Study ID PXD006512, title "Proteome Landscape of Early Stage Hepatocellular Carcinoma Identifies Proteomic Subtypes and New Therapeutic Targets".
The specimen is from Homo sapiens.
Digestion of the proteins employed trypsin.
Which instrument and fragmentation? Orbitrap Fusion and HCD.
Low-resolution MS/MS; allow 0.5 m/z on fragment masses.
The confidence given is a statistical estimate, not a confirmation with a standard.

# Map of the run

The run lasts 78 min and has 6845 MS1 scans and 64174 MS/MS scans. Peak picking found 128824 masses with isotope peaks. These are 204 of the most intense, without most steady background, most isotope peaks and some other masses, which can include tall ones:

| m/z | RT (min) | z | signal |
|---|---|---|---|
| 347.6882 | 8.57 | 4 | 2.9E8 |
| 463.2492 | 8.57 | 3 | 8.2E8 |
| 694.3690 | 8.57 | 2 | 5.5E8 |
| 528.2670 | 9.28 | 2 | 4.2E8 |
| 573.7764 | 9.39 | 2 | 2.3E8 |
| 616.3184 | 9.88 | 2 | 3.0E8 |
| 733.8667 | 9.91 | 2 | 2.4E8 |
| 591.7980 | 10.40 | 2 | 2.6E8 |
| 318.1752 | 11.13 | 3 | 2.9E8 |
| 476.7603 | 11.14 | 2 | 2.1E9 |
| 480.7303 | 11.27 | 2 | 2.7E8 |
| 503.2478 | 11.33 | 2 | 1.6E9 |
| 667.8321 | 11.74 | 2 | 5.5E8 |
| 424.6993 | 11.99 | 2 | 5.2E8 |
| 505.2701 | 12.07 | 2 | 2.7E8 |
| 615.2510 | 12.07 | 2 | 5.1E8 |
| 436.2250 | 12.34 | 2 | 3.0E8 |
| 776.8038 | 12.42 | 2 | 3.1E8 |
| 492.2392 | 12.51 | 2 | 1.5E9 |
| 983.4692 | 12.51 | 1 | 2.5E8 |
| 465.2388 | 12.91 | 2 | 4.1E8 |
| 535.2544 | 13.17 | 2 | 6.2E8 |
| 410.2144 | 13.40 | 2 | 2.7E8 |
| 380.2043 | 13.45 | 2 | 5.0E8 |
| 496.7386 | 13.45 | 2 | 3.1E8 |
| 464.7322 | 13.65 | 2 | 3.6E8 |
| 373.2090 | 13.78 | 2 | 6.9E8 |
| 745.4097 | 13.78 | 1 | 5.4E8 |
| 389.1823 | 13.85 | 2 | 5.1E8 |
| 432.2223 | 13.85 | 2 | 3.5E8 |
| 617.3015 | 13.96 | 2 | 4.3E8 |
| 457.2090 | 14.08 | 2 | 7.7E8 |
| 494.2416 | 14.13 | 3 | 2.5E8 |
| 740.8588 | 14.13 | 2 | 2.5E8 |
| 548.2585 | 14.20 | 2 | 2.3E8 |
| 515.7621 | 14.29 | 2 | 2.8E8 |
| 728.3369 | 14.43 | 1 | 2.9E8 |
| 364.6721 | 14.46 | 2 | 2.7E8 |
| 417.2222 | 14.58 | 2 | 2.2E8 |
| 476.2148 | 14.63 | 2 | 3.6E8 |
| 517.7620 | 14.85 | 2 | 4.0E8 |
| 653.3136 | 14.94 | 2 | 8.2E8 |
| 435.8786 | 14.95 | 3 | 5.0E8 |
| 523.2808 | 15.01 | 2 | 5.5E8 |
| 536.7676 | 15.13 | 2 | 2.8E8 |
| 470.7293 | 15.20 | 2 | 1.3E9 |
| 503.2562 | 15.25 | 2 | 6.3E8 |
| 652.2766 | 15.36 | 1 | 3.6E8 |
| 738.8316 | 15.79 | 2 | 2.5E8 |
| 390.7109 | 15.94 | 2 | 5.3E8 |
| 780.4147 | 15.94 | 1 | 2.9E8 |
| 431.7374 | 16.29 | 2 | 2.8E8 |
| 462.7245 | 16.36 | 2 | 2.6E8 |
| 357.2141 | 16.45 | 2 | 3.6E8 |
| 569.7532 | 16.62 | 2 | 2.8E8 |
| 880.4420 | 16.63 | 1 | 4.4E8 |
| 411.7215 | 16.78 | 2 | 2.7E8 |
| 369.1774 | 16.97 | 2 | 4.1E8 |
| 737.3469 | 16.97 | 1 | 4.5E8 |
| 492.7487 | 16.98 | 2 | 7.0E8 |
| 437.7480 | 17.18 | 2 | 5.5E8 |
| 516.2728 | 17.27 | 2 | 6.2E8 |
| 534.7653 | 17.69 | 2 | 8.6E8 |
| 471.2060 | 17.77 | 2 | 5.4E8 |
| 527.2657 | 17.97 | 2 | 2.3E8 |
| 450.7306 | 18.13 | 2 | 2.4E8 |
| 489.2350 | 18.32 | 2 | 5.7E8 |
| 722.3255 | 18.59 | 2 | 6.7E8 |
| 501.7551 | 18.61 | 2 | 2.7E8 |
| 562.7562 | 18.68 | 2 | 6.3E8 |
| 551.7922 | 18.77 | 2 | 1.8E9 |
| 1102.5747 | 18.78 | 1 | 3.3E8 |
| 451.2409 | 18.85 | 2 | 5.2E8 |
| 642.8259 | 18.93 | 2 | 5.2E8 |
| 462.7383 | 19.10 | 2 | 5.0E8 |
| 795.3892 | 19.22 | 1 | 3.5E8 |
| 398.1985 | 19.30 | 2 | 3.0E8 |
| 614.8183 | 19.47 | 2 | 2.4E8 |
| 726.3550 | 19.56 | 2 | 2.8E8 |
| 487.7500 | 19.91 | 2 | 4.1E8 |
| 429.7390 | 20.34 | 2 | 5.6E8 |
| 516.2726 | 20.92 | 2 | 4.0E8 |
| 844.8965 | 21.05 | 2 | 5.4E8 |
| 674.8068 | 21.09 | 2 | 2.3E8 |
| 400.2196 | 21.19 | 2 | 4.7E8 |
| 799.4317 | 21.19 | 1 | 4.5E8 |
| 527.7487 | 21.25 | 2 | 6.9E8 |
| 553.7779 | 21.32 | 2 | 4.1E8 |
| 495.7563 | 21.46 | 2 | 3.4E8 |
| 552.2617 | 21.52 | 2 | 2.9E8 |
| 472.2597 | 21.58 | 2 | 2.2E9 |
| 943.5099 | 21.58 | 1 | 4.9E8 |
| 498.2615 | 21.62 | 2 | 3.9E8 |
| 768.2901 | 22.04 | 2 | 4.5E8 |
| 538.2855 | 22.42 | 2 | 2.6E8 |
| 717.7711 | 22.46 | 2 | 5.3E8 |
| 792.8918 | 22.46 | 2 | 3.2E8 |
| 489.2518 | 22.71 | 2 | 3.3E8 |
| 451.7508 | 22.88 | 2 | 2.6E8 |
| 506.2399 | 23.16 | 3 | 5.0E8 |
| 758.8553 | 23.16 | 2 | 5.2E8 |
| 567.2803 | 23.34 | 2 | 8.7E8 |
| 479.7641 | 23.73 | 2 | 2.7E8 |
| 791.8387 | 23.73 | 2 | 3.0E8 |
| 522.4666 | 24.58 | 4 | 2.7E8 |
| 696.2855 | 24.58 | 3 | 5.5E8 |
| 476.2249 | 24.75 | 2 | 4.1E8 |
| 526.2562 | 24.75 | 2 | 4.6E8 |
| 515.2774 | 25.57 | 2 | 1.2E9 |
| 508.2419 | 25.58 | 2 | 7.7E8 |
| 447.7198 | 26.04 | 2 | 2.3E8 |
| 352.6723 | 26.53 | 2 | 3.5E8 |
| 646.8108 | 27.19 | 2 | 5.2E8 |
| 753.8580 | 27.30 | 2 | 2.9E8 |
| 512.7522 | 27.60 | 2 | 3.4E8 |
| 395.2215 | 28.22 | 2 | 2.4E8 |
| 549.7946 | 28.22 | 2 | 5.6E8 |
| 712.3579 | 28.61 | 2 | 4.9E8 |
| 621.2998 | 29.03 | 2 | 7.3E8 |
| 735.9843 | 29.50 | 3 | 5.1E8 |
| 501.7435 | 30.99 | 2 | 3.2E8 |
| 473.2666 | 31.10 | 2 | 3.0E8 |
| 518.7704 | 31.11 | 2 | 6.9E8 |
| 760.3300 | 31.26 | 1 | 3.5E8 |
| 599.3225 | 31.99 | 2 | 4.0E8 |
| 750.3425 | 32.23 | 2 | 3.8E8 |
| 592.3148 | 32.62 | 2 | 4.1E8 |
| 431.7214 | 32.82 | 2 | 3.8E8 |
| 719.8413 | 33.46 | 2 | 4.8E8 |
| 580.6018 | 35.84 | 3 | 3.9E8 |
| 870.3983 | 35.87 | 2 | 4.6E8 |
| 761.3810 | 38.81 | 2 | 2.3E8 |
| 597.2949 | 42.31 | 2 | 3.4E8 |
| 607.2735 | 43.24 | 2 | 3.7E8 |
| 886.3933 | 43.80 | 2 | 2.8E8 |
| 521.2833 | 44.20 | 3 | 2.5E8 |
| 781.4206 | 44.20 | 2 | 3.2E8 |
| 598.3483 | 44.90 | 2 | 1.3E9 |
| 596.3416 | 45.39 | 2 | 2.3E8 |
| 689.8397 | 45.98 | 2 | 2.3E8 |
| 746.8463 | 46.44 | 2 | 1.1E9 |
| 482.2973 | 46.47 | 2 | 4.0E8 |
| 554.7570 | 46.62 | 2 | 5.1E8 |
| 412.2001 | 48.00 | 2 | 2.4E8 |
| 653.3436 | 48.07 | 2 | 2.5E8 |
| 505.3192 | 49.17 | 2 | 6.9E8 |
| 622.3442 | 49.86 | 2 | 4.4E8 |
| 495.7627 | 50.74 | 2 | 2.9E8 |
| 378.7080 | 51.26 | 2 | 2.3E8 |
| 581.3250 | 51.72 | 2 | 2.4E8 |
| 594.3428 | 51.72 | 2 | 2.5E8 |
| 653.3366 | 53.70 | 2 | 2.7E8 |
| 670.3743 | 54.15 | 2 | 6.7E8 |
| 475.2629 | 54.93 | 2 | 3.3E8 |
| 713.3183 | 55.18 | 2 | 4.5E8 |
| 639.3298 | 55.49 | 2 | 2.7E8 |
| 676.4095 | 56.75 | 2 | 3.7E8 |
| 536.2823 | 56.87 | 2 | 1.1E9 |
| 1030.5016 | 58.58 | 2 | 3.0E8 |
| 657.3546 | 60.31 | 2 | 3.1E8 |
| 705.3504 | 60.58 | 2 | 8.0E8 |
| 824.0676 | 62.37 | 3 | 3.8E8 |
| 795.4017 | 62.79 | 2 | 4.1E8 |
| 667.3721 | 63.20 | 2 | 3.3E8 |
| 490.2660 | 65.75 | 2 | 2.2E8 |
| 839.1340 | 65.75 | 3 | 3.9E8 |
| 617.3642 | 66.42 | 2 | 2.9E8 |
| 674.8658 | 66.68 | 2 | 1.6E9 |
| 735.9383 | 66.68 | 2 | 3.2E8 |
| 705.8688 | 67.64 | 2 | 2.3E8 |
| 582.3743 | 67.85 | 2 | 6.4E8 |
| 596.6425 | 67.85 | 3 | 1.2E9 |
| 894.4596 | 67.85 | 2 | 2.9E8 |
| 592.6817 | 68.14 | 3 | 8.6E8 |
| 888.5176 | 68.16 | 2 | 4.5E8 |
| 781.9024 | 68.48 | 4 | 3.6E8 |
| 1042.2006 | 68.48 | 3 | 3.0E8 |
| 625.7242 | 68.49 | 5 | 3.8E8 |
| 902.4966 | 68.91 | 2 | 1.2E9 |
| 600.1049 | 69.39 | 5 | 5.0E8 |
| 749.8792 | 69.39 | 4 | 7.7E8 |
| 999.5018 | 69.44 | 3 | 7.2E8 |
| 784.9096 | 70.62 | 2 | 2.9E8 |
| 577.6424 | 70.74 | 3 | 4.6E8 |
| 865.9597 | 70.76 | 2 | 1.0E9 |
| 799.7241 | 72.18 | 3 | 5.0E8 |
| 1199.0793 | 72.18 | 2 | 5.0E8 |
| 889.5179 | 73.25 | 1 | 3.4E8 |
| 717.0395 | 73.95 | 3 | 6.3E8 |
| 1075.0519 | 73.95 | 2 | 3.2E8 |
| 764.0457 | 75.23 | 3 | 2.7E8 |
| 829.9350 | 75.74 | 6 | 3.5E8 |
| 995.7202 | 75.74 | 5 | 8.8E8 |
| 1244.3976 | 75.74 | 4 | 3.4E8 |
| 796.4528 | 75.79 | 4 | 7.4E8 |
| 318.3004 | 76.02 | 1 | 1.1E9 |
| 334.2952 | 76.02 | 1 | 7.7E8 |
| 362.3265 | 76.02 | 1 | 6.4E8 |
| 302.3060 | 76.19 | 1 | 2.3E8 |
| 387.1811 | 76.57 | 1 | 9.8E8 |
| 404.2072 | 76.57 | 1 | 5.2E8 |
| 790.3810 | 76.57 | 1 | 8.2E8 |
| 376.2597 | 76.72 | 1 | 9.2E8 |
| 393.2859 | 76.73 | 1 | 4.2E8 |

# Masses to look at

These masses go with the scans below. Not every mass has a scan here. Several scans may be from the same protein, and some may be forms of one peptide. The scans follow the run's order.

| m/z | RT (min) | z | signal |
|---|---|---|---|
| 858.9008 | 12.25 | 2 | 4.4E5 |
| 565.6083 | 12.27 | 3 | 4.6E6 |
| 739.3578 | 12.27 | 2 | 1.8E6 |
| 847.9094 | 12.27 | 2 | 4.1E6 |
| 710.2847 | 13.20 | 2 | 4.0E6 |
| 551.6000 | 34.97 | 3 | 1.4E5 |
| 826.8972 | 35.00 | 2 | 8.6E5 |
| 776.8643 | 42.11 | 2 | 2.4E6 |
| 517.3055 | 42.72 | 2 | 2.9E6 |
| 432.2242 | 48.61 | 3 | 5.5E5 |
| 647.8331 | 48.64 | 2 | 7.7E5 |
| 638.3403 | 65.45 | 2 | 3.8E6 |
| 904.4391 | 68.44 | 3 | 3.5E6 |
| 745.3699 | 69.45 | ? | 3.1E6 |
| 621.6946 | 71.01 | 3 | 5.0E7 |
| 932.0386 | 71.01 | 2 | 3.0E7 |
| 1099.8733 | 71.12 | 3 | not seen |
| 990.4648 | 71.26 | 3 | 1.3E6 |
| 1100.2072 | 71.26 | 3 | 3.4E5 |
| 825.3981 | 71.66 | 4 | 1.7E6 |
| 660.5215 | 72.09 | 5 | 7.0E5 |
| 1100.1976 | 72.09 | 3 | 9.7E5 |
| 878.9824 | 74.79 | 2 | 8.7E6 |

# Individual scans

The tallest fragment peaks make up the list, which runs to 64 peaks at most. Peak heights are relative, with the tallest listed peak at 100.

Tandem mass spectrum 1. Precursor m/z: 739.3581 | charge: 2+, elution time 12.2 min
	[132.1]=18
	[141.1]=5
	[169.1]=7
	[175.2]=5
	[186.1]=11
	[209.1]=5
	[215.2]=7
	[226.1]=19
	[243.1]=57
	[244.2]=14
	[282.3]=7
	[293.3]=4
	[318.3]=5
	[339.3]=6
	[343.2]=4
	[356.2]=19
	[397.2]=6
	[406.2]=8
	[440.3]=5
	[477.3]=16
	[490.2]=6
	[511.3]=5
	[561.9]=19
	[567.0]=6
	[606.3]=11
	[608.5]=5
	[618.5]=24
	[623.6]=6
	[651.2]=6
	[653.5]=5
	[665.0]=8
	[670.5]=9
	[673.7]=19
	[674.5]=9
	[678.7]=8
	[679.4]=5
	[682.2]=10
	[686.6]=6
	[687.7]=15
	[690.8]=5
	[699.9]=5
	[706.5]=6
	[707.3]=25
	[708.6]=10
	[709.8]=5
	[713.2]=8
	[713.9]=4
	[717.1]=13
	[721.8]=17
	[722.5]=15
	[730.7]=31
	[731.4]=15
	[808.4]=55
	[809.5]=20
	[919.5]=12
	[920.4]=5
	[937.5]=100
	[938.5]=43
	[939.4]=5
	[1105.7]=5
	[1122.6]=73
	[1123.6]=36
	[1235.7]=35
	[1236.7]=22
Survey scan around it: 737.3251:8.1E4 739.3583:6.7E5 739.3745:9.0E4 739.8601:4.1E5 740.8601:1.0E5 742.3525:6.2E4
Peak annotations:
175.2: y1
215.2: a2
226.1: b2-NH3
243.1: b2
339.3: b3-NH3
356.2: b3
406.2: y3
477.3: y4
561.9: y9^2+
606.3: y5
618.5: y10^2+
653.5: b5-NH3
670.5: b5
707.3: y6
730.7: precursor-H2O^2+
808.4: y7
809.5: y7 isotope
919.5: y8-H2O
937.5: y8
938.5: y8 isotope
1122.6: y9
1123.6: y9 isotope
1235.7: y10
1236.7: y10 isotope
Peptide candidates:
- NQLK[Carbamidomethyl]ETTEAAC[Carbamidomethyl]R [75%]
Protein: Glutathione S-transferase kappa 1 (GSTK1, Q9Y2Q3), if the peptide is right

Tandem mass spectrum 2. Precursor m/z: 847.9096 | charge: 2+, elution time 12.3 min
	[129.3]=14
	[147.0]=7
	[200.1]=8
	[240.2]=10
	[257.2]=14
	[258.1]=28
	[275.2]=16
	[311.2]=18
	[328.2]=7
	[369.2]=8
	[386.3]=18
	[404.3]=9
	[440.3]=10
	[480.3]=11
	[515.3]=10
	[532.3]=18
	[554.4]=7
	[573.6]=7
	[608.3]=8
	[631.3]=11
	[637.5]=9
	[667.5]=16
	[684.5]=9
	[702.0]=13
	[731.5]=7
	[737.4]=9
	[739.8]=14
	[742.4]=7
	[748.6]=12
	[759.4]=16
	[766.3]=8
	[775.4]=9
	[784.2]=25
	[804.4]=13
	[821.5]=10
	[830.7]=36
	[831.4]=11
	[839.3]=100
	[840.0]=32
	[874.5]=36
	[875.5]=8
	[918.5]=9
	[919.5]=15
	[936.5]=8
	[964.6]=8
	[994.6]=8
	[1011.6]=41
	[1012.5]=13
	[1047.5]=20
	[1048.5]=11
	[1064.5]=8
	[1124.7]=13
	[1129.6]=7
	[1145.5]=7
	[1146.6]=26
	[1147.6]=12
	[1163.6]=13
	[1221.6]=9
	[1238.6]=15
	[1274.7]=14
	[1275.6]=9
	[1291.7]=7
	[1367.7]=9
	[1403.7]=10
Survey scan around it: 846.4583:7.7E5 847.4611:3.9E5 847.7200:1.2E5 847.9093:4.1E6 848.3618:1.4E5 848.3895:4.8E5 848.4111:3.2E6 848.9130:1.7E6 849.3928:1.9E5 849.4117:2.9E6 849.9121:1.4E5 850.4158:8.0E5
Peak annotations:
147.0: y1
200.1: b2
257.2: y2-H2O
258.1: y2-NH3
275.2: y2
311.2: b3-NH3
328.2: b3
386.3: y3-H2O
404.3: y3
440.3: b4-NH3
515.3: y4-NH3
532.3: y4
631.3: y5
667.5: b6-NH3
684.5: b6 or y11^2+
742.4: y6-NH3
748.6: y12^2+
759.4: y6
804.4: b7-NH3
821.5: b7
839.3: precursor-H2O^2+
874.5: y7
875.5: y7 isotope
918.5: b8-H2O
919.5: b8-NH3
936.5: b8
994.6: y8-NH3
1011.6: y8
1012.5: y8 isotope
1047.5: b9-NH3
1048.5: b9-NH3 isotope
1064.5: b9
1124.7: y9
1145.5: b10-H2O
1146.6: b10-NH3
1147.6: b10-NH3 isotope
1163.6: b10
1221.6: y10-NH3
1238.6: y10
1274.7: b11-NH3
1275.6: b11-NH3 isotope
1291.7: b11
1367.7: y11
1403.7: b12-NH3
Peptide candidates:
- QAQENLHDQVQEQK [99%]
Protein: Early endosome antigen 1 (EEA1, Q15075)

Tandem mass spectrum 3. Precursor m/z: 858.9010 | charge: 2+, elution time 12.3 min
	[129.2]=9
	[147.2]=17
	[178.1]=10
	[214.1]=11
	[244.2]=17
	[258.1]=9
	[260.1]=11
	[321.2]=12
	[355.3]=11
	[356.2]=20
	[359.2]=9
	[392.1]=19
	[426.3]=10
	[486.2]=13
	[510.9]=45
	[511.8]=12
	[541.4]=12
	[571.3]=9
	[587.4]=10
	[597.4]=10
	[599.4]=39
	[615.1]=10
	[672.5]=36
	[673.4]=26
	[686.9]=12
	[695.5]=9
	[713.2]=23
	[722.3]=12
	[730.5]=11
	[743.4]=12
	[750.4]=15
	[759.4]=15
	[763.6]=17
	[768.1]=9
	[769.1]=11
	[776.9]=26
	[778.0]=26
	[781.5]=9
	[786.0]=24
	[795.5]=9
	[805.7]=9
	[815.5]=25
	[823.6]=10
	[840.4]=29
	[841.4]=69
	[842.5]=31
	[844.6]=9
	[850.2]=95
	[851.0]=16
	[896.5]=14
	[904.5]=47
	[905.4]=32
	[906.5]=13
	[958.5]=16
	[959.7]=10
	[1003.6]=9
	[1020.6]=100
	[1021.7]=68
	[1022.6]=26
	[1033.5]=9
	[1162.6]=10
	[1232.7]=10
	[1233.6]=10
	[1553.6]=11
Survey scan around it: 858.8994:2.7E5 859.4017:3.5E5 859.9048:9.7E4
Compared with scan 2, this peptide measures about 21.98 Da heavier. The peaks in common include scan 2's y1 and y6. Shifted by that mass: scan 2's b8 to 958.5, y7 to 896.5, y8 to 1033.5.
Peak annotations:
147.2: y1
258.1: y2-NH3
571.3: b5
695.5: y11^2+
759.4: y6
786.0: b13^2+ or y13-H2O^2+
850.2: precursor-H2O^2+
896.5: y7
958.5: b8
959.7: b8 isotope
1033.5: y8
1553.6: b13-NH3
Peptide candidates:
- QAQENLHDQVQEQK + a sodium ion in place of a proton (+21.982 Da) (site open) [90%]
Protein: Early endosome antigen 1 (EEA1, Q15075)

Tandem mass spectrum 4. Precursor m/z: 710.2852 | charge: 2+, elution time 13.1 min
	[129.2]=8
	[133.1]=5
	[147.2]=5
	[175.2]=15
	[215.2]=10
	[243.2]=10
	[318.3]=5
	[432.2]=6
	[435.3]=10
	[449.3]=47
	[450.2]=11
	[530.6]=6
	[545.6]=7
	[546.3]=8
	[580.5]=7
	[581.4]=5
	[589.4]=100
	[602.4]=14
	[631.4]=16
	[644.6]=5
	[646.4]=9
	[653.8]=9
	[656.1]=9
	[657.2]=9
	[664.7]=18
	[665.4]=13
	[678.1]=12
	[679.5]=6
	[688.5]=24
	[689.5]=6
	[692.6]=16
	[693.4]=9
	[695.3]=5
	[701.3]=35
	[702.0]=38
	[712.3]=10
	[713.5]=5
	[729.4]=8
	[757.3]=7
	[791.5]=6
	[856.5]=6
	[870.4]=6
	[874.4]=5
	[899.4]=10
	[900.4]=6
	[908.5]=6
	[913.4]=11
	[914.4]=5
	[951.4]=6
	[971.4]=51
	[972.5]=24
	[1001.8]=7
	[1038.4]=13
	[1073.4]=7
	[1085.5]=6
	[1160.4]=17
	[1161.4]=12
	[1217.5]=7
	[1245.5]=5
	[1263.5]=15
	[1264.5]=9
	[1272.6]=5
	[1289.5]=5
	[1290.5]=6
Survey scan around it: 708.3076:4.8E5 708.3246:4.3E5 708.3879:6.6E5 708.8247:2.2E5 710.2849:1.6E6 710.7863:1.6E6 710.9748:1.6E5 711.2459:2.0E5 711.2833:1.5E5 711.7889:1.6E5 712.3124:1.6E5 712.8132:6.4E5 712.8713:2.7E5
Peak annotations: -
Peptide candidates: not identified

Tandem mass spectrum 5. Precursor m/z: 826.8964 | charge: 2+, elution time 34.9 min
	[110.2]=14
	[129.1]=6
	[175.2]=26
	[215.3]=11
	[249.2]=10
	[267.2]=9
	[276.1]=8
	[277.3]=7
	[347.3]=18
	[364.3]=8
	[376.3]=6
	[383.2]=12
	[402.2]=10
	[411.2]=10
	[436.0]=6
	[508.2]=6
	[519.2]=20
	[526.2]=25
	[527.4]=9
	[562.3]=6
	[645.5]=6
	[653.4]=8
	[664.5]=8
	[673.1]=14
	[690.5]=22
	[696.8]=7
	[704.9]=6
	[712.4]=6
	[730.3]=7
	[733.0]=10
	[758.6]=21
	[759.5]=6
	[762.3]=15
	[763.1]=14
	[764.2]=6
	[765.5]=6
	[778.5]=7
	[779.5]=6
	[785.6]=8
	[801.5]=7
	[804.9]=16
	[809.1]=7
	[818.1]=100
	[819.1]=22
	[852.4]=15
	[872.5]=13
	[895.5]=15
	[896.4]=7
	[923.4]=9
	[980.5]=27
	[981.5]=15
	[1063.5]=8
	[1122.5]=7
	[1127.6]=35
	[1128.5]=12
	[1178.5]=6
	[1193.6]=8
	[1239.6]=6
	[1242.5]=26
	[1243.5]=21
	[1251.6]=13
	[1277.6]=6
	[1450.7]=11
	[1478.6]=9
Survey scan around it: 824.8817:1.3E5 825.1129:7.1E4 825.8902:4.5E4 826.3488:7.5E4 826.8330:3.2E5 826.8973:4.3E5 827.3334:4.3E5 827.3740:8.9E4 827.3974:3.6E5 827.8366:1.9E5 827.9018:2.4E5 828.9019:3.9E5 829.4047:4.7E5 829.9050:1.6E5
Peak annotations:
175.2: y1
215.3: a2
402.2: y4
562.3: y10^2+
645.5: y6
758.6: y7
759.5: y7 isotope
818.1: precursor-H2O^2+
895.5: y8 or b8
1122.5: b10
1193.6: y11-NH3
1251.6: b11
1478.6: b14
Peptide candidates:
- ELTVSNNDINEAGVR with a sodium ion in place of a proton (+21.982 Da); the site is not settled [90%]
Protein: Ribonuclease inhibitor (RNH1, P13489)

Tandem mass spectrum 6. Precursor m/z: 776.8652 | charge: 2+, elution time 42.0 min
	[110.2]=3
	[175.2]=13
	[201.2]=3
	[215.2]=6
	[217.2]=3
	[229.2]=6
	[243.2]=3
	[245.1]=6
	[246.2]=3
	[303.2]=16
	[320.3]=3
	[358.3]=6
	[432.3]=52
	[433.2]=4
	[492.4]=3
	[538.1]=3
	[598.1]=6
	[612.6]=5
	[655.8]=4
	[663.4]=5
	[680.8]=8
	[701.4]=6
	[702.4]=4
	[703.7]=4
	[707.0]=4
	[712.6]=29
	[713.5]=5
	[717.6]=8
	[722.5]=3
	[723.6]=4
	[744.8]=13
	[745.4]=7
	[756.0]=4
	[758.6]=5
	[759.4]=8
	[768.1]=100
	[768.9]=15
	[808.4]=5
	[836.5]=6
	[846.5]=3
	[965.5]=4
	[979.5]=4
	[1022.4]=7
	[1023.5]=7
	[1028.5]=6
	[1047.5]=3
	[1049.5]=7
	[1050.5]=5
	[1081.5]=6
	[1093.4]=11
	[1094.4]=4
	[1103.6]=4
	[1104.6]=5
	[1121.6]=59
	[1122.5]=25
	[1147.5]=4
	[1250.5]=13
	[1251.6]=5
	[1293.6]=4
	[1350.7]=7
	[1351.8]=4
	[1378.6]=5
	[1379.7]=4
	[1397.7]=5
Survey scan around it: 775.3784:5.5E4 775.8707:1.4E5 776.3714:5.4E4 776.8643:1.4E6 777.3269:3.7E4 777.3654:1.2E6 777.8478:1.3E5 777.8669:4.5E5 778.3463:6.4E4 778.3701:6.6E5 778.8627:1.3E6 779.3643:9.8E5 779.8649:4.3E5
Peak annotations: -
Peptide candidates: unassigned

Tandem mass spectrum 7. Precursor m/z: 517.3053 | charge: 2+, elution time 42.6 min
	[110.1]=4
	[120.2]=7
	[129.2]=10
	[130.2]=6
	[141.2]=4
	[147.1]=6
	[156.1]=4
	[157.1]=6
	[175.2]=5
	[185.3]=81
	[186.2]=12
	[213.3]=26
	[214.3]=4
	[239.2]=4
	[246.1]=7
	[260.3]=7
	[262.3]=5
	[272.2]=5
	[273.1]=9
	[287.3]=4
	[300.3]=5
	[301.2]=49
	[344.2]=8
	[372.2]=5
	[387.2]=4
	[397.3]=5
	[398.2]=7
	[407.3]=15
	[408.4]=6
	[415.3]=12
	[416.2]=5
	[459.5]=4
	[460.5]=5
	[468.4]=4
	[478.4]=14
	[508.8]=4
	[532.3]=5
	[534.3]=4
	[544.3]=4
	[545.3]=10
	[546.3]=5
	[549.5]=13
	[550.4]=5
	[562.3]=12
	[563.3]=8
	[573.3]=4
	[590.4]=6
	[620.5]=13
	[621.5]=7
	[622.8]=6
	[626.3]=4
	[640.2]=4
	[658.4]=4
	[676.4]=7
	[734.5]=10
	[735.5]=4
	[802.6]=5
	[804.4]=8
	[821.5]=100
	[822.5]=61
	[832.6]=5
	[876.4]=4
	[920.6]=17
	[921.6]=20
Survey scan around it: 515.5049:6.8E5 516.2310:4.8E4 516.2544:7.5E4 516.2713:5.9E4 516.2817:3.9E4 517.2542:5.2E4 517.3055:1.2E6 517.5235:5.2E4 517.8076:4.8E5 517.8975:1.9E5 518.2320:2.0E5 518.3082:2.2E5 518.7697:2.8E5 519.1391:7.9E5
Peak annotations:
120.2: imm. F
129.2: y1-H2O
147.1: y1
185.3: a2
213.3: b2
260.3: y2
272.2: a3
300.3: b3
397.3: b4-NH3
407.3: y3
468.4: b5-NH3
478.4: y4
549.5: y5
550.4: y5 isotope
620.5: y6
621.5: y6 isotope
734.5: y7
735.5: y7 isotope
821.5: y8
822.5: y8 isotope
920.6: y9
Peptide candidates:
- IVSNAAAFLK [99%]
Protein: Long-chain-fatty-acid--CoA ligase 5 (ACSL5, Q9ULC5)

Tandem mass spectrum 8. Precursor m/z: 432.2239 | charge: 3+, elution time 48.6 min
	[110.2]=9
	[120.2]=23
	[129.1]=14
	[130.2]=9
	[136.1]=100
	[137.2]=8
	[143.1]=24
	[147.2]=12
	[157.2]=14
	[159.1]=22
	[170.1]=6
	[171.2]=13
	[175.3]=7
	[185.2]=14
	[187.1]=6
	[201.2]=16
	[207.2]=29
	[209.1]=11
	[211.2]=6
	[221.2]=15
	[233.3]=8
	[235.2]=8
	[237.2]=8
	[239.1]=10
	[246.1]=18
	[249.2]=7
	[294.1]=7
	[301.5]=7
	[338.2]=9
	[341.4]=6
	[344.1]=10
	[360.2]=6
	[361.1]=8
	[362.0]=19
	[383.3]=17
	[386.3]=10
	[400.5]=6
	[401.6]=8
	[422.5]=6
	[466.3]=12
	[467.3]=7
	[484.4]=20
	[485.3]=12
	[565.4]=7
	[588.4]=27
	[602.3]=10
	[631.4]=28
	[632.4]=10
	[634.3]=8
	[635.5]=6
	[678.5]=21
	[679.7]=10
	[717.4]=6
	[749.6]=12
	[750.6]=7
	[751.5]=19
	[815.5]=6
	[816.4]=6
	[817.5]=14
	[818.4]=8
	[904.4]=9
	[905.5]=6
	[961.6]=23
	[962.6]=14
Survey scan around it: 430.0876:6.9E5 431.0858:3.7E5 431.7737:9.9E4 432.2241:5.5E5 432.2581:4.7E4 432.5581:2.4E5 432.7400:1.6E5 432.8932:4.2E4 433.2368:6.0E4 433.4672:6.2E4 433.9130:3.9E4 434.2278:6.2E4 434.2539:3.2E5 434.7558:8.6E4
Peak annotations:
110.2: imm. H
120.2: imm. F
129.1: y1-H2O
136.1: imm. Y
143.1: a2
147.2: y1
159.1: imm. W
171.2: b2
211.2: y5^3+
246.1: y2
383.3: y3
466.3: y4-H2O
484.4: y4
631.4: y5
632.4: y5 isotope
817.5: y6
818.4: y6 isotope
904.4: y7
905.5: y7 isotope
961.6: y8
962.6: y8 isotope
Peptide candidates:
- VAYGSWFTHVK [99%]
Protein: Sulfotransferase 1B1 (SULT1B1, O43704)

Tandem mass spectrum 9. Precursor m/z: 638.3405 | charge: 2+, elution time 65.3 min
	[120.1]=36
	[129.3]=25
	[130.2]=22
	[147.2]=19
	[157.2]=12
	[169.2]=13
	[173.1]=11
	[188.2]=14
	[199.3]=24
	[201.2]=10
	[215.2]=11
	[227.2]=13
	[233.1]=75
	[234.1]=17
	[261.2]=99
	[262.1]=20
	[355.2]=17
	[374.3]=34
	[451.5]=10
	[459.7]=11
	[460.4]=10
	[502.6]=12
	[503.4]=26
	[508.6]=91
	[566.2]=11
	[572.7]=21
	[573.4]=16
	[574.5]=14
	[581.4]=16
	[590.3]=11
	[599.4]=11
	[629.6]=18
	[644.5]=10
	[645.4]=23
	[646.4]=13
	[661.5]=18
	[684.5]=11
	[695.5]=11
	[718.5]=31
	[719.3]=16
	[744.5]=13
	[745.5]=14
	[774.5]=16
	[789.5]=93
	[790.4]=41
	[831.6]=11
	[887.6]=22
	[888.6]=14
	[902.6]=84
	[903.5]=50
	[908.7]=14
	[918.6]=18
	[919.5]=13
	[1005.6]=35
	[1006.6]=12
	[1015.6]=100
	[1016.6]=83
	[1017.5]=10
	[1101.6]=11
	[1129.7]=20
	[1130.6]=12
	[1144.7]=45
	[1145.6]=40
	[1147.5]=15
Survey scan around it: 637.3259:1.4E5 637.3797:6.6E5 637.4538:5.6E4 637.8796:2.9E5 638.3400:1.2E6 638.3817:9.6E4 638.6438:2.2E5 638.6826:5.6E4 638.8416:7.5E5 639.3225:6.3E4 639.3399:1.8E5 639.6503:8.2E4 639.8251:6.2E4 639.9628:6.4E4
Peak annotations:
147.2: y1
233.1: a2
261.2: b2
355.2: y3
374.3: b3
508.6: y9^2+
581.4: y5
629.6: precursor-H2O^2+
695.5: b6
718.5: y6
719.3: y6 isotope
789.5: y7
790.4: y7 isotope
902.6: y8
903.5: y8 isotope
1015.6: y9
1129.7: b10
1130.6: b10 isotope
1144.7: y10
1145.6: y10 isotope
Peptide candidates:
- MELLAHLLGEK with a sodium ion in place of a proton (+21.982 Da); the site is not settled [90%]
Protein: Glutathione S-transferase kappa 1 (GSTK1, Q9Y2Q3)

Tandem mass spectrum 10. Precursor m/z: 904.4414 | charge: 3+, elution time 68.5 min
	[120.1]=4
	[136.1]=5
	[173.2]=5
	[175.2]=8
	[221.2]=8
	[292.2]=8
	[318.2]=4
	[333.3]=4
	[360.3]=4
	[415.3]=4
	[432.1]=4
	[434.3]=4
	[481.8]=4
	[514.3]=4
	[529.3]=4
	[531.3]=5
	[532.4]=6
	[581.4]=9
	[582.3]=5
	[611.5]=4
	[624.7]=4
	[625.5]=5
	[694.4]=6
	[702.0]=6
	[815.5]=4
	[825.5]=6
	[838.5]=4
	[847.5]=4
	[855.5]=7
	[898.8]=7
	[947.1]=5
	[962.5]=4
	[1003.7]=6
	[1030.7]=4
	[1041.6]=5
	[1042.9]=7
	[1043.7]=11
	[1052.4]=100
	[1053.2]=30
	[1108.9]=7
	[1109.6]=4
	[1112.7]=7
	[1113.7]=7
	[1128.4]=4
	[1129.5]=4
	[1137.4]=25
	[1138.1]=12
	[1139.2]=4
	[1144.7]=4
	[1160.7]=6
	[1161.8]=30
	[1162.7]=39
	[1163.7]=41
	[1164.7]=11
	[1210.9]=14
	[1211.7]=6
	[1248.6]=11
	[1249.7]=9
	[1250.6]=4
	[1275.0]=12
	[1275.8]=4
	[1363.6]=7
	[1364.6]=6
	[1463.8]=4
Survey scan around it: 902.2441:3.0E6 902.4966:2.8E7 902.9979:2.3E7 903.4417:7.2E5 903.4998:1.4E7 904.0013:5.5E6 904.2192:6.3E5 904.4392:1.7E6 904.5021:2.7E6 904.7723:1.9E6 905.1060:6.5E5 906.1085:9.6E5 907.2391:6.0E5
Peak annotations: -
Peptide candidates: none found

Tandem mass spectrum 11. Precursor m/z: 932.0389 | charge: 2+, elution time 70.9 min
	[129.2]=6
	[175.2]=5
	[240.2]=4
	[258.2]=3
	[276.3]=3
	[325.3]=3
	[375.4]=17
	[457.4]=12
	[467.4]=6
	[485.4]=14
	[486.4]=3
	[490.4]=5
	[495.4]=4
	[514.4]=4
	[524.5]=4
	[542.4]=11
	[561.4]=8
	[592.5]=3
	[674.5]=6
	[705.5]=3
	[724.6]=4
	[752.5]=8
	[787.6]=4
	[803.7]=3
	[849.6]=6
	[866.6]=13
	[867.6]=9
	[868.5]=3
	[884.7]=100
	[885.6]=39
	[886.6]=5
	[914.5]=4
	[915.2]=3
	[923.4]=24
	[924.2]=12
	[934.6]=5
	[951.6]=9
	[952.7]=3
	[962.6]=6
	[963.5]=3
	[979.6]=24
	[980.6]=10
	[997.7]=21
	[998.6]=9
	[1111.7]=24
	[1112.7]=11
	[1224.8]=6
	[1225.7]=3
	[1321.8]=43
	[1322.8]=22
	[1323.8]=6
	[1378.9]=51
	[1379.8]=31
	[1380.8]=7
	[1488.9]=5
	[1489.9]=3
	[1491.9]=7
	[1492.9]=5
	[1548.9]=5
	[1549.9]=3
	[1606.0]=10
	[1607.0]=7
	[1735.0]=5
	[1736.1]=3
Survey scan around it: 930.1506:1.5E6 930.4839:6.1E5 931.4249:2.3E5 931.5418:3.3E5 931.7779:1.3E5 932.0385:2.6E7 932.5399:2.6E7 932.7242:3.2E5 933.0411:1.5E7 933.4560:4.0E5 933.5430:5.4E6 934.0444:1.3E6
Peak annotations:
175.2: y1
240.2: b2-H2O
276.3: y2
375.4: y3
457.4: a5
467.4: b5-H2O
485.4: b5
486.4: b5 isotope
514.4: a6
524.5: b6-H2O
542.4: b6
561.4: y5
674.5: y6
724.6: a8
752.5: b8
787.6: y7
803.7: y16^2+
849.6: b9-NH3
866.6: b9
884.7: y8
885.6: y8 isotope
923.4: precursor-H2O^2+
951.6: a10
962.6: b10-NH3
963.5: b10-NH3 isotope
979.6: b10
997.7: y9
998.6: y9 isotope
1111.7: y10
1112.7: y10 isotope
1224.8: y11
1225.7: y11 isotope
1321.8: y12
1322.8: y12 isotope
1378.9: y13
1379.8: y13 isotope
1488.9: b15
1489.9: b15 isotope
1491.9: y14
1492.9: y14 isotope
1548.9: y15
1549.9: y15 isotope
1606.0: y16
1607.0: y16 isotope
1735.0: y17
1736.1: y17 isotope
Peptide candidates:
- KEGGLGPLNIPLLADVTR [99%]
Protein: Peroxiredoxin-2 (PRDX2, P32119)

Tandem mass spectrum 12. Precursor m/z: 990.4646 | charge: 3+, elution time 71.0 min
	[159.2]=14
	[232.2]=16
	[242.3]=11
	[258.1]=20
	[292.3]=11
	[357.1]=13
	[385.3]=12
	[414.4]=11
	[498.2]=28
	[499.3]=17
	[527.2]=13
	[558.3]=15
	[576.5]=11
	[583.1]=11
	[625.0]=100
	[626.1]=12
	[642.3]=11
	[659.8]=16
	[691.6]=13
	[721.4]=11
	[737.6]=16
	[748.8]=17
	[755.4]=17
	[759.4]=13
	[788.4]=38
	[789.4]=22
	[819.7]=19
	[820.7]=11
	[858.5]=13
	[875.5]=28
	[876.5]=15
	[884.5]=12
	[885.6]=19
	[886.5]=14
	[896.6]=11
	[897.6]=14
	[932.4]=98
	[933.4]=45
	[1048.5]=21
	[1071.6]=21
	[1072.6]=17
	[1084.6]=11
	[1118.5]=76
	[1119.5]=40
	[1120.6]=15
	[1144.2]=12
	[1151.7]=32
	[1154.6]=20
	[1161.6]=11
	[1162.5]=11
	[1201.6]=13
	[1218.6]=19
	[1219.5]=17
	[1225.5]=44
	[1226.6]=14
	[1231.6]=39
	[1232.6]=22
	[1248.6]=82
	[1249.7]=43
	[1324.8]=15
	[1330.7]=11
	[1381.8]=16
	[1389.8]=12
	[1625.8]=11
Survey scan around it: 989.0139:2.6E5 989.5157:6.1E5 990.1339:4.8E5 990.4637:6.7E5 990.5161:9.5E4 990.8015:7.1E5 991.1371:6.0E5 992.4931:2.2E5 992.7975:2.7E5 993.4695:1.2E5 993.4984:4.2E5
Peak annotations:
159.2: imm. W
232.2: y2
558.3: b5
691.6: b13^2+
721.4: y14-H2O^2+
755.4: b14^2+ or b8-H2O
788.4: y8
789.4: y8 isotope
858.5: a9
875.5: y9
876.5: y9 isotope
932.4: y10
933.4: y10 isotope
1071.6: b11
1072.6: b11 isotope
1118.5: y11
1119.5: y11 isotope
1201.6: b12-NH3 or b23-H2O^2+
1218.6: b12
1219.5: b12 isotope
1231.6: y12
1232.6: y12 isotope
1330.7: y13
1381.8: b13
Peptide candidates:
- FSSHVGGTLGQFYQEVLWGSPAASDDGR isolated at M+1 [80%]
- FSSHVGGTLGQFYQ[Deamidated]EVLWGSPAASDDGR [10%]
Protein: Inter-alpha-trypsin inhibitor heavy chain H4 (ITIH4, Q14624)

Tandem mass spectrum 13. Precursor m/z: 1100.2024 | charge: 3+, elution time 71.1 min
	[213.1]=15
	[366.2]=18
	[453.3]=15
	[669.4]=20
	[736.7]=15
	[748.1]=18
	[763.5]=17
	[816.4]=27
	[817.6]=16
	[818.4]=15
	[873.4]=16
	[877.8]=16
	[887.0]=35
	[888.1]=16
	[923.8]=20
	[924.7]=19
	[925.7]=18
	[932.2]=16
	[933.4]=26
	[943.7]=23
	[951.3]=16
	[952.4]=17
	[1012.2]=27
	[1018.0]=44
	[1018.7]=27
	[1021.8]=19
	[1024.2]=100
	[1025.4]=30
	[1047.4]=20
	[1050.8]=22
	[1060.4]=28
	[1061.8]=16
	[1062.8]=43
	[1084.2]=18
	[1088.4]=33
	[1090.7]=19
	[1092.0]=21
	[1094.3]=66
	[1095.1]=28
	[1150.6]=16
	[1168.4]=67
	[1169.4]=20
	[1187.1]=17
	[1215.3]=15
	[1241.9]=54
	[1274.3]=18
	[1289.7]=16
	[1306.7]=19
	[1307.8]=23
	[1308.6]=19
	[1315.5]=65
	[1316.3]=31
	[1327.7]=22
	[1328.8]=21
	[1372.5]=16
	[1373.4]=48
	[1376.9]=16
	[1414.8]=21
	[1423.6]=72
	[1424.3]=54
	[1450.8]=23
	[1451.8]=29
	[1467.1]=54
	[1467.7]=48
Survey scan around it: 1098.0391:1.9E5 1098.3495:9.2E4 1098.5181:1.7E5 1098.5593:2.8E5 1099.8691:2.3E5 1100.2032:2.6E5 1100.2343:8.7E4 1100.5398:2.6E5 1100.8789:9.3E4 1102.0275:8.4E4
Peak annotations:
366.2: b3
453.3: b4
669.4: b6
816.4: b7
817.6: b7 isotope
887.0: y15^2+
1024.2: y26^3+
1047.4: y9
1060.4: y18^2+
1062.8: y27^3+
1094.3: precursor-H2O^3+
1168.4: y20^2+
1241.9: y21^2+
1289.7: y11-H2O
1306.7: y22-H2O^2+
1307.8: y11
1308.6: y11 isotope
1315.5: y22^2+
1373.4: y23^2+
1423.6: y24^2+
1467.1: y25^2+
Peptide candidates:
- LDHSTDFFSEAFEHN[Deamidated]GRPYSLLVYIPSR [90%]
Protein: 1,4-alpha-glucan-branching enzyme (GBE1, Q04446)

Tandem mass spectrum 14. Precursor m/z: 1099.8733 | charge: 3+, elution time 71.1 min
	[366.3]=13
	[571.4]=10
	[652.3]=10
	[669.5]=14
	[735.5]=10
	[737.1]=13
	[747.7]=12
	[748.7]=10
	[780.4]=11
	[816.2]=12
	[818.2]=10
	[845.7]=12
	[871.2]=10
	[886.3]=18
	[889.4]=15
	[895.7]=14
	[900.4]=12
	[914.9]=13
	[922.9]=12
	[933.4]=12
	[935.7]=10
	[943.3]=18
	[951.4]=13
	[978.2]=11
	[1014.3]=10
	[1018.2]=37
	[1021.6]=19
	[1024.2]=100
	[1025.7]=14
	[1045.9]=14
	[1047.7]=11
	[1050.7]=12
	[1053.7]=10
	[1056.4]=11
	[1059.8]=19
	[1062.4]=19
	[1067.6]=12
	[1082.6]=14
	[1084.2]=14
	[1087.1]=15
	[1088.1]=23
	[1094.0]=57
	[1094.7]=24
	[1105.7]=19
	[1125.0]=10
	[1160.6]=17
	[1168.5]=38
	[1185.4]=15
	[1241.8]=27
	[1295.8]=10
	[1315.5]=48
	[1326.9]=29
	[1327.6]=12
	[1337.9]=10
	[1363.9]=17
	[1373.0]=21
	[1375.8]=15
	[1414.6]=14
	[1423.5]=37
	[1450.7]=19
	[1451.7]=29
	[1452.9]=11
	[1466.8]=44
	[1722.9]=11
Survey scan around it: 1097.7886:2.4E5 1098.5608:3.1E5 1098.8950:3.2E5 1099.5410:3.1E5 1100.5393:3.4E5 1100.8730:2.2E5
Relative to scan 13, the neutral mass is about 0.99 Da lighter. Shared peaks include that scan's y9, y20^2+, y21^2+, y22^2+, y23^2+, y24^2+, y25^2+ and y27^3+.
Peak annotations:
366.3: b3
669.5: b6
816.2: b7
818.2: y14^2+
889.4: b15^2+
951.4: y16^2+
978.2: y25^3+
1024.2: y26^3+ or y17^2+
1047.7: y9
1062.4: y27^3+
1094.0: precursor-H2O^3+
1125.0: y19^2+
1160.6: b20-H2O^2+
1168.5: y20^2+
1241.8: y21^2+
1315.5: y22^2+
1373.0: y23^2+
1423.5: y24^2+
1466.8: y25^2+
Peptide candidates:
- LDHSTDFFSEAFEHNGRPYSLLVYIPSR [98%]
Protein: 1,4-alpha-glucan-branching enzyme (GBE1, Q04446)

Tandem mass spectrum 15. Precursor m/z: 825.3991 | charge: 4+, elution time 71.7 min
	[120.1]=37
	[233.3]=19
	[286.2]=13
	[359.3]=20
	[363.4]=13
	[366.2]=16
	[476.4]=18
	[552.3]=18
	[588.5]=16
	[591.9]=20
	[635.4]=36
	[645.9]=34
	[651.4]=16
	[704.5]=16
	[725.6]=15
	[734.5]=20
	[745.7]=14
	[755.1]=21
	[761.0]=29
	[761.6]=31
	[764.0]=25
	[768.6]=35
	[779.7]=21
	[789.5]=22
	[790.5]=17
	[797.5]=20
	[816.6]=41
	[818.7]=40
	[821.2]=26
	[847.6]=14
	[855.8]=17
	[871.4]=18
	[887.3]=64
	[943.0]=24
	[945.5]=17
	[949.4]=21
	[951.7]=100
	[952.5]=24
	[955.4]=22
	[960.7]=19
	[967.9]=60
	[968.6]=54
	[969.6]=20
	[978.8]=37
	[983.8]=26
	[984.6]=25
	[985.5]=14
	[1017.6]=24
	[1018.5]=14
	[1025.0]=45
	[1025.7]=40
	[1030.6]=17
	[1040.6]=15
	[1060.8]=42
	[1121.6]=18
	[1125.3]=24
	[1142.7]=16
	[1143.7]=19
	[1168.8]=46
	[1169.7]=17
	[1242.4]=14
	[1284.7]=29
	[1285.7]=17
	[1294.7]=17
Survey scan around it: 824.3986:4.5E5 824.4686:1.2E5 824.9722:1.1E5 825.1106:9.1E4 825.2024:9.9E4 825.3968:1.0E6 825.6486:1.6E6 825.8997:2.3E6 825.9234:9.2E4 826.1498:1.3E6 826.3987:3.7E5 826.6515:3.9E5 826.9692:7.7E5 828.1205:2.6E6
Same neutral mass as scan 13, in a different charge state. The peaks in common include scan 13's b3, b7, y15^2+, y18^2+ and y20^2+.
Peak annotations:
120.1: imm. F
359.3: y3
366.2: b3
591.9: y15^3+
635.4: y5
734.5: y6
761.0: y13^2+
764.0: b13^2+
779.7: y20^3+
816.6: b7
818.7: y14^2+
821.2: precursor-H2O^4+
847.6: y7
887.3: y15^2+
951.7: y16^2+
960.7: y8
978.8: y25^3+
1025.0: y17^2+
1030.6: y9-NH3
1060.8: y18^2+
1125.3: y19^2+
1168.8: y20^2+
1242.4: y21^2+
Peptide candidates:
- LDHSTDFFSEAFEHN[Deamidated]GRPYSLLVYIPSR [90%]
Protein: 1,4-alpha-glucan-branching enzyme (GBE1, Q04446)

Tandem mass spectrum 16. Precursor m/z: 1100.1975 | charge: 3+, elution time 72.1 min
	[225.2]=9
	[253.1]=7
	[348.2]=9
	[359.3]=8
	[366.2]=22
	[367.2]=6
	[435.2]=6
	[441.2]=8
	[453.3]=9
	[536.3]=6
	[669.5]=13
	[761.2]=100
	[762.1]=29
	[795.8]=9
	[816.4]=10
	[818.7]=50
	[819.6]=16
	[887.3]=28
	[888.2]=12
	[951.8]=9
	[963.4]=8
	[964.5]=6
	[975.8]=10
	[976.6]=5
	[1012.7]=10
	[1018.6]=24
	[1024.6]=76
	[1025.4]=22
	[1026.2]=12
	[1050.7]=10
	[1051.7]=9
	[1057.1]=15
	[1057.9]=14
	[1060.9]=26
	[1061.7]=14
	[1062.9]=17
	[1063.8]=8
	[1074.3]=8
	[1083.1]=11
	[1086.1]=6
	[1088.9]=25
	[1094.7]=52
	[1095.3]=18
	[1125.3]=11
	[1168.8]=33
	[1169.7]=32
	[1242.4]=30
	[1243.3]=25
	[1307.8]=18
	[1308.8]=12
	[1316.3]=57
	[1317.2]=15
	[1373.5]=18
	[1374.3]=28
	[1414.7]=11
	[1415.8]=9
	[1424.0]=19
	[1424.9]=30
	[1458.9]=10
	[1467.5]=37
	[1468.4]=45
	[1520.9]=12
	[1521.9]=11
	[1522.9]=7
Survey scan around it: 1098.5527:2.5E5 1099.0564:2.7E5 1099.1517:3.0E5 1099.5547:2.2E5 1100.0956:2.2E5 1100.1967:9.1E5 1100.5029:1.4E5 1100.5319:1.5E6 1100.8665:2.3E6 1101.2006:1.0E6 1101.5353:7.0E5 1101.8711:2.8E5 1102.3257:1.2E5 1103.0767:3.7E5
Same neutral mass as scan 15, in a different charge state and at about the same time. Recurring here: that scan's y14^2+, y15^2+, y16^2+, y17^2+, y18^2+, y19^2+, y20^2+ and y21^2+.
Peak annotations:
348.2: b3-H2O
359.3: y3
366.2: b3
367.2: b3 isotope
435.2: b4-H2O
453.3: b4
536.3: b5-H2O
669.5: b6
761.2: y13^2+
816.4: b7
818.7: y14^2+
887.3: y15^2+
951.8: y16^2+
963.4: b8
1025.4: y17^2+
1060.9: y18^2+
1125.3: y19^2+
1168.8: y20^2+
1242.4: y21^2+
1307.8: y11
1308.8: y11 isotope
1373.5: y23^2+
1424.0: y24^2+
1467.5: y25^2+
1520.9: y13
1521.9: y13 isotope
Peptide candidates:
- LDHSTDFFSEAFEHN[Deamidated]GRPYSLLVYIPSR [95%]
Protein: 1,4-alpha-glucan-branching enzyme (GBE1, Q04446)

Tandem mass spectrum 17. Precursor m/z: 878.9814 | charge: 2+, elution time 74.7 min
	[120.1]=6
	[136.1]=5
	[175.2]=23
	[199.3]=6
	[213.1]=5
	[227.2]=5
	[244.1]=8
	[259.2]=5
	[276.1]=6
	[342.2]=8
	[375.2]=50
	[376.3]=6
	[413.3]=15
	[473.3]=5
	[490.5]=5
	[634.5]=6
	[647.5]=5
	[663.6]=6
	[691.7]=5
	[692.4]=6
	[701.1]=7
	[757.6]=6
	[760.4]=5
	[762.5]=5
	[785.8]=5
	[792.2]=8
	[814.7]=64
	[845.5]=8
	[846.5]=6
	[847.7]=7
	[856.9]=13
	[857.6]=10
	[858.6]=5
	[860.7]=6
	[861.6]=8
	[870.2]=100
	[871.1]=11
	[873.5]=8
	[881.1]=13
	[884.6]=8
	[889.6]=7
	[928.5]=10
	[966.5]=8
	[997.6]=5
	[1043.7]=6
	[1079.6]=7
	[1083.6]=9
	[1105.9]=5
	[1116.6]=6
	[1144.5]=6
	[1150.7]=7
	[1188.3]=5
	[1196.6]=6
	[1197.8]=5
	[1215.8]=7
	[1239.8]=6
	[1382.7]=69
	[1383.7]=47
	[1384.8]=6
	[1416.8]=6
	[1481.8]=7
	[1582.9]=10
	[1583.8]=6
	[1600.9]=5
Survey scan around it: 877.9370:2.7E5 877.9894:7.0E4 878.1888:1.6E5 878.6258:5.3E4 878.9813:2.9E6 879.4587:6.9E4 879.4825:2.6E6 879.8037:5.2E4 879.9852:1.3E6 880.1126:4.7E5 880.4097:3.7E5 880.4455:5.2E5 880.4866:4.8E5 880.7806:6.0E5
Peak annotations: -
Peptide candidates: no reliable match

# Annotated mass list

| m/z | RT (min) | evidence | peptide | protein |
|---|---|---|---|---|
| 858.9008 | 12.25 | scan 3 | QAQENLHDQVQEQK + a sodium ion in place of a proton (+21.982 Da) (site open) | EEA1 |
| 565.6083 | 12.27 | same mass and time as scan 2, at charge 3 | QAQENLHDQVQEQK | EEA1 |
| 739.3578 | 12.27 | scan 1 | NQLK[Carbamidomethyl]ETTEAAC[Carbamidomethyl]R (uncertain) | GSTK1, if the peptide is right |
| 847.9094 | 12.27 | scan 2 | QAQENLHDQVQEQK | EEA1 |
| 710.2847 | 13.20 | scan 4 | unlabelled | - |
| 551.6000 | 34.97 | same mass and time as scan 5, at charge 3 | ELTVSNNDINEAGVR, carrying a sodium ion in place of a proton (+21.982 Da) at an undetermined site | RNH1 |
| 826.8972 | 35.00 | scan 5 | ELTVSNNDINEAGVR with a sodium ion in place of a proton (+21.982 Da) (unlocalised) | RNH1 |
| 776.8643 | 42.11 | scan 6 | unlabelled | - |
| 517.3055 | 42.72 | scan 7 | IVSNAAAFLK | ACSL5 |
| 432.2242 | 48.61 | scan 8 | VAYGSWFTHVK | SULT1B1 |
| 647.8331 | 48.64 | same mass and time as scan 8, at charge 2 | VAYGSWFTHVK | SULT1B1 |
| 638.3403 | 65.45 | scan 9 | MELLAHLLGEK, carrying a sodium ion in place of a proton (+21.982 Da) at an undetermined site | GSTK1 |
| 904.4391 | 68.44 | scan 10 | unlabelled | - |
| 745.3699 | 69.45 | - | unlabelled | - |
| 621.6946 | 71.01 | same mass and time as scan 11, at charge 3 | KEGGLGPLNIPLLADVTR | PRDX2 |
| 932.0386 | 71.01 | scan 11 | KEGGLGPLNIPLLADVTR | PRDX2 |
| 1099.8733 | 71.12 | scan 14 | LDHSTDFFSEAFEHNGRPYSLLVYIPSR | GBE1 |
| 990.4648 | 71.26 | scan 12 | FSSHVGGTLGQFYQEVLWGSPAASDDGR isolated at M+1 (modification uncertain) | ITIH4 |
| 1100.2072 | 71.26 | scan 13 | LDHSTDFFSEAFEHN[Deamidated]GRPYSLLVYIPSR | GBE1 |
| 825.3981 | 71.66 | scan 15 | LDHSTDFFSEAFEHN[Deamidated]GRPYSLLVYIPSR | GBE1 |
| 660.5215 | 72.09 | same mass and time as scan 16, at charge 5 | LDHSTDFFSEAFEHN[Deamidated]GRPYSLLVYIPSR | GBE1 |
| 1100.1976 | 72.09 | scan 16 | LDHSTDFFSEAFEHN[Deamidated]GRPYSLLVYIPSR | GBE1 |
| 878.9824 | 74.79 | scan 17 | unlabelled | - |